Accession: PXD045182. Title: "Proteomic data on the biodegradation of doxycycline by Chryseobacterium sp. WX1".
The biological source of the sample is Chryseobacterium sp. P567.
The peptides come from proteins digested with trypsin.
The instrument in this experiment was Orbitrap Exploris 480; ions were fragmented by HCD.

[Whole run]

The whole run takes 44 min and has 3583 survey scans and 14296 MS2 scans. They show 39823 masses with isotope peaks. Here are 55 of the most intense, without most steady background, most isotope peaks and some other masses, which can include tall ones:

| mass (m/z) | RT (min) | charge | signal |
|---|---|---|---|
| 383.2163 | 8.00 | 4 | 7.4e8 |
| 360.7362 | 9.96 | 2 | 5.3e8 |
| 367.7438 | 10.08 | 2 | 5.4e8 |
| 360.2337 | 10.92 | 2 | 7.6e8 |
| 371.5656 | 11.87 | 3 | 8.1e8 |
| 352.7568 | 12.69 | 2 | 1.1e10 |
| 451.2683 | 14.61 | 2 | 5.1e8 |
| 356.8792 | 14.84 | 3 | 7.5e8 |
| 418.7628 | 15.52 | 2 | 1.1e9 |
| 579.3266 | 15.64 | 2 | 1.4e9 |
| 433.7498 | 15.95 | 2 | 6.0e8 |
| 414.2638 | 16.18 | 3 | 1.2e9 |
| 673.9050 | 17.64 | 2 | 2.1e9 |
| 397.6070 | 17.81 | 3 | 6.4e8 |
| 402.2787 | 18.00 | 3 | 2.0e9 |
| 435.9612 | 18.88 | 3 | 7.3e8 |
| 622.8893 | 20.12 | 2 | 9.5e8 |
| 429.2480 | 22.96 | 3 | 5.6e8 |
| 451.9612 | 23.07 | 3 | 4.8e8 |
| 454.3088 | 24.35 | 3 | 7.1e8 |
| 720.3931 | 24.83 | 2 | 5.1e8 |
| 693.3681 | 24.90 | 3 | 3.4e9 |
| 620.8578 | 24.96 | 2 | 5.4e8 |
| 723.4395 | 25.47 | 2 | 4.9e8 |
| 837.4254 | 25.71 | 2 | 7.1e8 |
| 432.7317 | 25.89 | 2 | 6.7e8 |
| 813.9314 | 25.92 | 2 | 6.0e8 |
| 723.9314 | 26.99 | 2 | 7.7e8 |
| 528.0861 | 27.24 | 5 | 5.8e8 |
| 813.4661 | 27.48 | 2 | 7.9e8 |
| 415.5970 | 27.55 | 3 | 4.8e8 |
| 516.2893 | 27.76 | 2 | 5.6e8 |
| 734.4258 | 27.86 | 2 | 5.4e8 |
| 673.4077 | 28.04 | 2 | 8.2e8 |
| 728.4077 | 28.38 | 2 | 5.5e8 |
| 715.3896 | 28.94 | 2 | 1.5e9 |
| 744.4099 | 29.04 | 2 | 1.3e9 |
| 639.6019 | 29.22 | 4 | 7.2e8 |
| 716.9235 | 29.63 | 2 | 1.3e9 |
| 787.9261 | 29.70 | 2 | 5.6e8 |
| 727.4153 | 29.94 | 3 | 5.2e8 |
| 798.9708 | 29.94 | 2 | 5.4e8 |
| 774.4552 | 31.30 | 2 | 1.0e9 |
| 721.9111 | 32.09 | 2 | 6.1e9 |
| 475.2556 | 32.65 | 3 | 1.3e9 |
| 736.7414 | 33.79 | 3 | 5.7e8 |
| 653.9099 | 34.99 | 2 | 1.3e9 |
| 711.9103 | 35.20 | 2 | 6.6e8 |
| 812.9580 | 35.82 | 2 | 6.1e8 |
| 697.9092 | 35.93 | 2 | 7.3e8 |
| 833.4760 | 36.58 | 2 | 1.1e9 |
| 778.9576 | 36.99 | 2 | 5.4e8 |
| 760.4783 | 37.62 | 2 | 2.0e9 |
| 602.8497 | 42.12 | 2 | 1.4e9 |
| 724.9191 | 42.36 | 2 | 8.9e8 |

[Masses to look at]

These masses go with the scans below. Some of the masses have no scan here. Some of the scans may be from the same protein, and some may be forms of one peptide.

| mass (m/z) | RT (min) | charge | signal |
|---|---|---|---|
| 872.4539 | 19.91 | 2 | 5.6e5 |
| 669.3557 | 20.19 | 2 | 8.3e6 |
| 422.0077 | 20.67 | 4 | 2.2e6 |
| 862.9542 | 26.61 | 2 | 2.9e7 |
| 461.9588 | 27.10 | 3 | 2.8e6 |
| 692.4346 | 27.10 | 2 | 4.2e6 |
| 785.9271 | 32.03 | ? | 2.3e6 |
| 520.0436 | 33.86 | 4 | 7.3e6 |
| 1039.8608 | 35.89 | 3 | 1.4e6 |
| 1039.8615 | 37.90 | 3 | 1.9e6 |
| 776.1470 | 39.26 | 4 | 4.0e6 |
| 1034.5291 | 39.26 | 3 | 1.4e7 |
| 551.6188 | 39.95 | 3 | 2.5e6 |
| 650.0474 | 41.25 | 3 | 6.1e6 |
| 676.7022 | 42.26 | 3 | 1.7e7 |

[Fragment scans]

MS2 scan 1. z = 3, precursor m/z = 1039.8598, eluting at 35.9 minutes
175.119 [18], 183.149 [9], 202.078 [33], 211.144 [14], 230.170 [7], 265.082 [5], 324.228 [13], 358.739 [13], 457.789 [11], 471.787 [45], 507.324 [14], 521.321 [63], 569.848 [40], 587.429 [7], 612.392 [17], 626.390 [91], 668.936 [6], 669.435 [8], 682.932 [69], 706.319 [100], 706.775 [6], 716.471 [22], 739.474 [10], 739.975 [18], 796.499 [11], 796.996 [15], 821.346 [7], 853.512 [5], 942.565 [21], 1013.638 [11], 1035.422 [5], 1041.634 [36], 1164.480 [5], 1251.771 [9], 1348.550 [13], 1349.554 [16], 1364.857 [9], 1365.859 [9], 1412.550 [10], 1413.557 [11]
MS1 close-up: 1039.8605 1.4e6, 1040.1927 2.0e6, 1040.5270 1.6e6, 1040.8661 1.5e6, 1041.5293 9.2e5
Ion assignments: 175.119 = y1 +R | 706.319 = y6 | 821.346 = y7 +D | 1412.550 = y12 | 706.775 = y12(2+) | 587.429 = b1 +[+229.1629]-K[+229.1629] | 716.471 = b2 +E | 358.739 = b2(2+) | 942.565 = b4 +PE | 471.787 = b4(2+) | 1041.634 = b5 +V | 521.321 = b5(2+) | 569.848 = b6(2+) +P | 1251.771 = b7 +I | 626.390 = b7(2+) | 1364.857 = b8 +L | 682.932 = b8(2+) | 739.474 = b9(2+) +I | 796.499 = b10(2+) +N | 853.512 = b11(2+) +N | 1035.422 = y9-CH4SO | 1348.550 = y12-CH4SO | 1013.638 = a5 | 183.149 = int. PI-CO | 211.144 = int. PI | 324.228 = int. PIL | 230.170 = whole tag | 796.996 = b10(2+) isotope | 1349.554 = y12-CH4SO isotope | 1365.859 = b8 isotope | 1413.557 = y12 isotope
Best match: [+229.1629]-K[+229.1629]EPEVPILINNPSEM[+15.9949]MDPSTMDR
Conf.: 50%
Could also be: [+229.1629]-K[+229.1629]EPEVPILINNPSEMM[+15.9949]DPSTMDR (confidence 50%)

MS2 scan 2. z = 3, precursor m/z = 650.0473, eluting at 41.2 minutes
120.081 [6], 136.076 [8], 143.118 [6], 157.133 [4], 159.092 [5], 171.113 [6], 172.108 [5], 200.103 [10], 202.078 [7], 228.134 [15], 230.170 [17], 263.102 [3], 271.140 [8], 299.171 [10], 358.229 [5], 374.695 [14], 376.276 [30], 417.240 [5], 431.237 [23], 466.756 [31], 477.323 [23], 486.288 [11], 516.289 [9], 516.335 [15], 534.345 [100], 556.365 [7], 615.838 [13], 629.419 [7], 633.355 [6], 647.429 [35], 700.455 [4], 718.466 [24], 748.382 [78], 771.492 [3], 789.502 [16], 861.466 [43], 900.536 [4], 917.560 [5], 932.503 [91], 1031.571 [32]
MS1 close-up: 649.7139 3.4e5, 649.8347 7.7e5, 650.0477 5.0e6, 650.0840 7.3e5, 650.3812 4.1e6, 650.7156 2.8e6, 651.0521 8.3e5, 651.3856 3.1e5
Ion assignments: 376.276 = y1 +K[+229.1629] | 477.323 = y2 +T | 534.345 = y3 +G | 647.429 = y4 +L | 718.466 = y5 +A | 789.502 = y6 +A | 917.560 = y7 +Q | 358.229 = b1 +[+229.1629]-Q | 486.288 = b2 +Q | 633.355 = b3 +F | 748.382 = b4 +D | 861.466 = b5 +I | 932.503 = b6 +A | 1031.571 = b7 +V | 516.335 = y3-H2O | 629.419 = y4-H2O | 700.455 = y5-H2O | 771.492 = y6-H2O | 900.536 = y7-NH3 | 143.118 = int. AV-CO | 171.113 = int. AV | 172.108 = int. QA-CO | 200.103 = int. QA | 228.134 = int. VQ | 263.102 = int. FD | 271.140 = int. QAA | 299.171 = int. AVQ | 120.081 = imm F | 230.170 = whole tag
Best match: [+229.1629]-QQFDIAVQAALGTK[+229.1629]
Conf.: 99%
Could also be: none close

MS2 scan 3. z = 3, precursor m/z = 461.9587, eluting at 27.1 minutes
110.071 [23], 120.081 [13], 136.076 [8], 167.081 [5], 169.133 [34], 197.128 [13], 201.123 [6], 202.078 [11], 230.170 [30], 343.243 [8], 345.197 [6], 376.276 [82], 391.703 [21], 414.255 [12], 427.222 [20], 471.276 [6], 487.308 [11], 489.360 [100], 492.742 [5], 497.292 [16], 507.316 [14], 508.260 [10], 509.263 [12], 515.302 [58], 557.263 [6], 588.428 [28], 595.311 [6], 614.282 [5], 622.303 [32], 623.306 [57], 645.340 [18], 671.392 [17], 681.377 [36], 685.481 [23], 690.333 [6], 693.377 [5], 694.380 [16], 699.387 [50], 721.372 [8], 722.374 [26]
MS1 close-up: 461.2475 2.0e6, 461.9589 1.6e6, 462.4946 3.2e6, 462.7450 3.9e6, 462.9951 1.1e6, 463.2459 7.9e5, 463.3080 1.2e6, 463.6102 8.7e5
Ion assignments: 376.276 = y1 +K[+229.1629] | 489.360 = y2 +L | 588.428 = y3 +V | 685.481 = y4 +P | 343.243 = y4(2+) | 414.255 = b2 +[+229.1629]-PS | 515.302 = b3 +T | 699.387 = b5 +PS | 497.292 = b3-H2O | 681.377 = b5-H2O | 487.308 = a3 | 671.392 = a5 | 169.133 = int. PV-CO | 197.128 = int. PV | 230.170 = whole tag
Best match: [+229.1629]-PSTPSPVLK[+229.1629]
Conf.: 99%
Could also be: none close

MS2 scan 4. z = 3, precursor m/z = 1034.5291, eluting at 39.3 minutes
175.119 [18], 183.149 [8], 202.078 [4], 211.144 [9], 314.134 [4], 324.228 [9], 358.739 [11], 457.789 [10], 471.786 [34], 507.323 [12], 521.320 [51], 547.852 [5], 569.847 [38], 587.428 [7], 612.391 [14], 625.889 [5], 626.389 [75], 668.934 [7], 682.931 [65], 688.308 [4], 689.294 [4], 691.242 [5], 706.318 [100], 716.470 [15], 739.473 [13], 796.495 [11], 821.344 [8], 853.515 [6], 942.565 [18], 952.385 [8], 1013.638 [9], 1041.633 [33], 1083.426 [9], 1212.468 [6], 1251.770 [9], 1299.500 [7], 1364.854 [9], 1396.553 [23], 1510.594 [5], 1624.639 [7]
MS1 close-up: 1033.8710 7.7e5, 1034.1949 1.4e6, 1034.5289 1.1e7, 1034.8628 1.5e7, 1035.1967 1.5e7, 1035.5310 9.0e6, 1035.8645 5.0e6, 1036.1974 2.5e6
Ion assignments: 175.119 = y1 +R | 706.318 = y6 | 821.344 = y7 +D | 952.385 = y8 +M | 1083.426 = y9 +M | 1212.468 = y10 +E | 1299.500 = y11 +S | 1396.553 = y12 +P | 1510.594 = y13 +N | 1624.639 = y14 +N | 587.428 = b1 +[+229.1629]-K[+229.1629] | 716.470 = b2 +E | 358.739 = b2(2+) | 942.565 = b4 +PE | 471.786 = b4(2+) | 1041.633 = b5 +V | 521.320 = b5(2+) | 569.847 = b6(2+) +P | 1251.770 = b7 +I | 626.389 = b7(2+) | 1364.854 = b8 +L | 682.931 = b8(2+) | 739.473 = b9(2+) +I | 796.495 = b10(2+) +N | 853.515 = b11(2+) +N | 688.308 = y6-H2O | 689.294 = y6-NH3 | 1013.638 = a5 | 183.149 = int. PI-CO | 211.144 = int. PI | 314.134 = int. PSE | 324.228 = int. PIL | 691.242 = int. PSEMMD
Best match: [+229.1629]-K[+229.1629]EPEVPILINNPSEMMDPSTMDR
Conf.: 99%
Could also be: none close

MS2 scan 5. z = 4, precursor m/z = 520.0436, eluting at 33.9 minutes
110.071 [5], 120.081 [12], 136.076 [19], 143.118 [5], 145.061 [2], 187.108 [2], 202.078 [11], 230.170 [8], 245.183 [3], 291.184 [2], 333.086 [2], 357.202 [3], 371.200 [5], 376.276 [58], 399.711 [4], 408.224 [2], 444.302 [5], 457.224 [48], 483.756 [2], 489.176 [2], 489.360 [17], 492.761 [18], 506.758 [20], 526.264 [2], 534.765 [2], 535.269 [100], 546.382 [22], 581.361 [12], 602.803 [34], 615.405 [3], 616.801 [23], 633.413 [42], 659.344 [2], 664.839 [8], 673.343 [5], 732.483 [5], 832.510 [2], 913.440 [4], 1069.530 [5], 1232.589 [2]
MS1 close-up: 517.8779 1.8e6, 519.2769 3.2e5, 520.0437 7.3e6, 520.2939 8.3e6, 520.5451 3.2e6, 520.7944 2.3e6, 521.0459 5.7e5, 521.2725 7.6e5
Ion assignments: 376.276 = y1 +K[+229.1629] | 489.360 = y2 +I | 245.183 = y2(2+) | 546.382 = y3 +G | 633.413 = y4 +S | 732.483 = y5 +V | 444.302 = b2 +[+229.1629]-TI | 581.361 = b3 +H | 291.184 = b3(2+) | 371.200 = b4(2+) +C[+57.0215] | 399.711 = b5(2+) +G | 913.440 = b6 +D | 457.224 = b6(2+) | 506.758 = b7(2+) +V | 1069.530 = b8 +G | 535.269 = b8(2+) | 1232.589 = b9 +Y | 616.801 = b9(2+) | 673.343 = b10(2+) +L | 615.405 = y4-H2O | 526.264 = b8-H2O(2+) | 145.061 = int. SG | 187.108 = int. VS | 333.086 = int. C[+57.0215]GD | 110.071 = imm H | 136.076 = imm Y | 230.170 = whole tag
Best match: [+229.1629]-TIHC[+57.0215]GDVGYLVSGIK[+229.1629]
Conf.: 99%
Could also be: none close

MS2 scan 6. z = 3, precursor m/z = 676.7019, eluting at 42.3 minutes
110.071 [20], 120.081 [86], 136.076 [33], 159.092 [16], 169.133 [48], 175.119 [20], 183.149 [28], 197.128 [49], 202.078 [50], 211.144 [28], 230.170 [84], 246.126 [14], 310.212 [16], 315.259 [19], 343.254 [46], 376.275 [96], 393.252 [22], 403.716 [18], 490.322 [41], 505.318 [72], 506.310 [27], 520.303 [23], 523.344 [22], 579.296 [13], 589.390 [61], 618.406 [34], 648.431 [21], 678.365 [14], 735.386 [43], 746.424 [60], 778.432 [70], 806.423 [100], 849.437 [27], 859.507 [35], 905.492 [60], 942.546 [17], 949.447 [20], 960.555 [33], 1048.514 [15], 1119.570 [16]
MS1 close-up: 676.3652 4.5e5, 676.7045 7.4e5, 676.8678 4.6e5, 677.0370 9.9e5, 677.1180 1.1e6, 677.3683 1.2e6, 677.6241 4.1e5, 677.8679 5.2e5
Ion assignments: 376.275 = y1 +K[+229.1629] | 505.318 = y2 +E | 618.406 = y3 +I | 778.432 = y4 +C[+57.0215] | 579.296 = b3 +[+229.1629]-SDF | 678.365 = b4 +V | 735.386 = b5 +G | 806.423 = b6 +A | 905.492 = b7 +V | 1119.570 = b9-H2O | 120.081 = imm F | 230.170 = whole tag
Best match: [+229.1629]-SDFVGAVMTLC[+57.0215]IEK[+229.1629]
Conf.: 99%
Could also be: none close

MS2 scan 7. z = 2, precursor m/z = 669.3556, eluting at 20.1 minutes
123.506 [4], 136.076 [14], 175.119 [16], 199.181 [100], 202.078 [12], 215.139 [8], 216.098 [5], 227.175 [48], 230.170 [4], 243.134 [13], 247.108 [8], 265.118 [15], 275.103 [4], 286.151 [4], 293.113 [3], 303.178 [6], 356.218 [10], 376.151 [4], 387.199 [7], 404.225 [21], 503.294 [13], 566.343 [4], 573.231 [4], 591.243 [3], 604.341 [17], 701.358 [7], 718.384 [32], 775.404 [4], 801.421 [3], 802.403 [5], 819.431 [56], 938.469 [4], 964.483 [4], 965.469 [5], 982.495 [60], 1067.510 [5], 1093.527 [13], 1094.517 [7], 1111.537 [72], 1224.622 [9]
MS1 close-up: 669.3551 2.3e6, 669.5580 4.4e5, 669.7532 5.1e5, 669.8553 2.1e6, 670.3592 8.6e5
Ion assignments: 175.119 = y1 +R | 303.178 = y2 +Q | 404.225 = y3 +T | 503.294 = y4 +V | 604.341 = y5 +T | 718.384 = y6 +N | 819.431 = y7 +T | 982.495 = y8 +Y | 1111.537 = y9 +E | 1224.622 = y10 +L | 227.175 = b2 +LL | 356.218 = b3 +E | 286.151 = y2-NH3 | 387.199 = y3-NH3 | 701.358 = y6-NH3 | 801.421 = y7-H2O | 802.403 = y7-NH3 | 964.483 = y8-H2O | 965.469 = y8-NH3 | 1093.527 = y9-H2O | 1094.517 = y9-NH3 | 199.181 = a2 | 215.139 = int. LE-CO | 216.098 = int. TN | 243.134 = int. LE | 247.108 = int. YT-H2O | 265.118 = int. YT | 275.103 = int. EY-H2O | 293.113 = int. EY | 136.076 = imm Y
Best match: LLEYTNTVTQR
Conf.: 99%
Could also be: none close

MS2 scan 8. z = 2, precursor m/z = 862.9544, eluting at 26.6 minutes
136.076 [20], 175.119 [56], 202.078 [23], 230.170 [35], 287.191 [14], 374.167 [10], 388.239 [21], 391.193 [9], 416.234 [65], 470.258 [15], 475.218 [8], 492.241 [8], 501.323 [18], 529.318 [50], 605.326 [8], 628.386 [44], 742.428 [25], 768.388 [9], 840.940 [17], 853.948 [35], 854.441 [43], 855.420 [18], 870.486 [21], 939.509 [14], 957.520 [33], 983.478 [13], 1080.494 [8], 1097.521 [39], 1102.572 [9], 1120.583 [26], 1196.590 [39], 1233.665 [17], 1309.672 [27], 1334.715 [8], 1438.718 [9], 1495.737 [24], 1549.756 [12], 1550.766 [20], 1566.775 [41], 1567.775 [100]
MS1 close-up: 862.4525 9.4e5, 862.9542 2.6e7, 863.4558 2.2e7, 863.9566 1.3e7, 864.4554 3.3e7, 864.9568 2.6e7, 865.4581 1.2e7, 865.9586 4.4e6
Ion assignments: 175.119 = y1 +R | 391.193 = y3 +SE | 492.241 = y4 +T | 605.326 = y5 +L | 768.388 = y6 +Y | 855.420 = y7 +S | 983.478 = y8 +Q | 1097.521 = y9 +N | 1196.590 = y10 +V | 1309.672 = y11 +I | 1438.718 = y12 +E | 287.191 = b1 +[+229.1629]-G | 416.234 = b2 +E | 529.318 = b3 +I | 628.386 = b4 +V | 742.428 = b5 +N | 870.486 = b6 +Q | 957.520 = b7 +S | 1120.583 = b8 +Y | 1233.665 = b9 +L | 1334.715 = b10 +T | 374.167 = y3-NH3 | 475.218 = y4-NH3 | 1080.494 = y9-NH3 | 939.509 = b7-H2O | 1102.572 = b8-H2O | 388.239 = a2 | 501.323 = a3 | 853.948 = p-H2O(2+) | 854.441 = p-NH3(2+) | 136.076 = imm Y | 230.170 = whole tag
Best match: [+229.1629]-GEIVNQSYLTSER
Conf.: 99%
Could also be: none close

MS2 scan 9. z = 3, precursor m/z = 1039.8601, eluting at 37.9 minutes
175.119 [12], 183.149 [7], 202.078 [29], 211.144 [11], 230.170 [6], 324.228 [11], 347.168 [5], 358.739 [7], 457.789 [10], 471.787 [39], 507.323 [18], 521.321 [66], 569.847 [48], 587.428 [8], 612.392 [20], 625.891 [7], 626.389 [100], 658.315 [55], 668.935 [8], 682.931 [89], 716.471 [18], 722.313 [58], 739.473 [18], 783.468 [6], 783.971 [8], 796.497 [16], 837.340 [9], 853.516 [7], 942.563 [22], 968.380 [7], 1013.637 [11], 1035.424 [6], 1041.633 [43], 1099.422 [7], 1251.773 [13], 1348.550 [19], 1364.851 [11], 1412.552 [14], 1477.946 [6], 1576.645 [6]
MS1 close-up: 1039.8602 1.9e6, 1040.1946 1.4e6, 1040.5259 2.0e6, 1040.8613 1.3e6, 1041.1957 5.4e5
Against scan 4, this peptide measures about 15.99 Da heavier. Shared peaks include that scan's b7, b7(2+), b8, b8(2+), b9(2+), b10(2+), b11(2+) and y1. Moved by the same mass: that scan's y6 to 722.313, y7 to 837.340, y8 to 968.380, y9 to 1099.422, y12 to 1412.552.
Ion assignments: 175.119 = y1 +R | 722.313 = y6 | 837.340 = y7 +D | 968.380 = y8 +M | 1099.422 = y9 +M | 1412.552 = y12 +PSE | 587.428 = b1 +[+229.1629]-K[+229.1629] | 716.471 = b2 +E | 358.739 = b2(2+) | 942.563 = b4 +PE | 471.787 = b4(2+) | 1041.633 = b5 +V | 521.321 = b5(2+) | 569.847 = b6(2+) +P | 1251.773 = b7 +I | 626.389 = b7(2+) | 1364.851 = b8 +L | 682.931 = b8(2+) | 1477.946 = b9 +I | 739.473 = b9(2+) | 796.497 = b10(2+) +N | 853.516 = b11(2+) +N | 658.315 = y6-CH4SO | 1035.424 = y9-CH4SO | 1348.550 = y12-CH4SO | 1576.645 = y14-CH4SO | 1013.637 = a5 | 183.149 = int. PI-CO | 211.144 = int. PI | 324.228 = int. PIL | 230.170 = whole tag
Best match: [+229.1629]-K[+229.1629]EPEVPILINNPSEMMDPSTM[+15.9949]DR
Conf.: 99%
Could also be: none close

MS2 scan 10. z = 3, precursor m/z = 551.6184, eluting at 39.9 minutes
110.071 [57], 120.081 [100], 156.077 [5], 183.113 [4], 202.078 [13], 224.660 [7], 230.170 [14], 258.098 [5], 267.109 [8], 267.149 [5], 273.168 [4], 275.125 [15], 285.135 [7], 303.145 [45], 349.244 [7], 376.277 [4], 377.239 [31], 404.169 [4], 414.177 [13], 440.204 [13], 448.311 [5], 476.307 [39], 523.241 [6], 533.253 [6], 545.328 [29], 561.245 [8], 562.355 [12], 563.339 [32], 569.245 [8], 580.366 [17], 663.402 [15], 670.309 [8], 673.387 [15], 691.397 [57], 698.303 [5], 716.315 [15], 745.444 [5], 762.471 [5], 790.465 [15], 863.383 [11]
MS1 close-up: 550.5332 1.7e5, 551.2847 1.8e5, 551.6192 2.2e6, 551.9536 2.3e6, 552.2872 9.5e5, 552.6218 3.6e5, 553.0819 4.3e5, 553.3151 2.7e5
Ion assignments: 303.145 = y2 +HF | 440.204 = y3 +H | 569.245 = y4 +E | 716.315 = y5 +F | 863.383 = y6 +F | 377.239 = b1 +[+229.1629]-F | 476.307 = b2 +V | 563.339 = b3 +S | 691.397 = b4 +Q | 790.465 = b5 +V | 285.135 = y2-H2O | 698.303 = y5-H2O | 545.328 = b3-H2O | 673.387 = b4-H2O | 349.244 = a1 | 448.311 = a2 | 663.402 = a4 | 762.471 = a5 | 267.109 = int. EH | 275.125 = int. HH | 404.169 = int. EHH | 414.177 = int. FEH | 561.245 = int. FFEH | 110.071 = imm H | 120.081 = imm F | 230.170 = whole tag
Best match: [+229.1629]-FVSQVFFEHHF
Conf.: 99%
Could also be: none close

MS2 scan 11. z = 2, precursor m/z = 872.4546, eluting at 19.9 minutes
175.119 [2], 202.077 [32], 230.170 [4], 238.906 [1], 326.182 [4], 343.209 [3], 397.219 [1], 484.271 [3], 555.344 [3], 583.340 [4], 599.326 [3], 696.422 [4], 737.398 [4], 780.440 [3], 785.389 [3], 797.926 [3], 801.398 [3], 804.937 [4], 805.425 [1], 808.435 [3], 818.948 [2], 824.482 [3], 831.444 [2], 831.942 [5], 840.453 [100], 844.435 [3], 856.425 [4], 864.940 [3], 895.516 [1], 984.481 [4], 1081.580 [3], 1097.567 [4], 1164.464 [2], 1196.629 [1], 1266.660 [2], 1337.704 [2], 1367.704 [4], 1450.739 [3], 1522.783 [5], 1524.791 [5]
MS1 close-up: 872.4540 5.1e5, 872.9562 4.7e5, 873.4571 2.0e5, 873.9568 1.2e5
Ion assignments: 175.119 = y1 +R | 343.209 = y3 +PA | 599.326 = y6 +GQA | 785.389 = y8 +GE | 856.425 = y9 +A | 984.481 = y10 +Q | 1097.567 = y11 +L | 1196.629 = y12 +V | 1367.704 = y14 +GN | 326.182 = y3-NH3 | 397.219 = y4-NH3 | 484.271 = b3-CH4SO | 583.340 = b4-CH4SO | 696.422 = b5-CH4SO | 824.482 = b6-CH4SO | 895.516 = b7-CH4SO | 1081.580 = b9-CH4SO | 1266.660 = b11-CH4SO | 1337.704 = b12-CH4SO | 840.453 = p-CH4SO(2+) | 230.170 = whole tag
Best match: [+229.1629]-M[+15.9949]GNVLQAGEGQAPAR
Conf.: 90%
Could also be: none close

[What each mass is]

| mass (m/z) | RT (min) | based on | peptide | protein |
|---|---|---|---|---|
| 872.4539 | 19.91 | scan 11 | [+229.1629]-M[+15.9949]GNVLQAGEGQAPAR | acetyl-CoA C-acetyltransferase (A0A411DIA1) |
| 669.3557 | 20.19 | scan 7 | LLEYTNTVTQR | lepA |
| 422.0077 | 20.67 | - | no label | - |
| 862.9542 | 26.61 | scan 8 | [+229.1629]-GEIVNQSYLTSER | lepA |
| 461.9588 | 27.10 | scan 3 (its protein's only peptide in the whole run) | [+229.1629]-PSTPSPVLK[+229.1629] | L,D-transpeptidase (A0A411DU91) (rests on one peptide) |
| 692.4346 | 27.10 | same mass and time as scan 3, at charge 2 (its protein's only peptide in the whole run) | [+229.1629]-PSTPSPVLK[+229.1629] | L,D-transpeptidase (A0A411DU91) (rests on one peptide) |
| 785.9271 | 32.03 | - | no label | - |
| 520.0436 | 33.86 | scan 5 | [+229.1629]-TIHC[+57.0215]GDVGYLVSGIK[+229.1629] | lepA |
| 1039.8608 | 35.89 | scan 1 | [+229.1629]-K[+229.1629]EPEVPILINNPSEM[+15.9949]MDPSTMDR (site uncertain) | lepA |
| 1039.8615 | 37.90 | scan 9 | [+229.1629]-K[+229.1629]EPEVPILINNPSEMMDPSTM[+15.9949]DR | lepA |
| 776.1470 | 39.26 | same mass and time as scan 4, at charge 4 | [+229.1629]-K[+229.1629]EPEVPILINNPSEMMDPSTMDR | lepA |
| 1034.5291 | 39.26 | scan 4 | [+229.1629]-K[+229.1629]EPEVPILINNPSEMMDPSTMDR | lepA |
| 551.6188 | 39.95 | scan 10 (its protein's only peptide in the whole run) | [+229.1629]-FVSQVFFEHHF | TonB-dependent receptor (A0A411DTE8) (rests on one peptide) |
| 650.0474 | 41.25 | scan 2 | [+229.1629]-QQFDIAVQAALGTK[+229.1629] | lepA |
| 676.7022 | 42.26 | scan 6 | [+229.1629]-SDFVGAVMTLC[+57.0215]IEK[+229.1629] | lepA |

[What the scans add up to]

- Scans 1, 2, 4, 5, 6, 7, 8 and 9: 6 peptides of Elongation factor 4 (lepA, A0A411DS79, Chryseobacterium indologenes). These scans cover residues 24-34, 248-262, 377-399, 413-426, 428-440 and 524-537 of its 598 residues.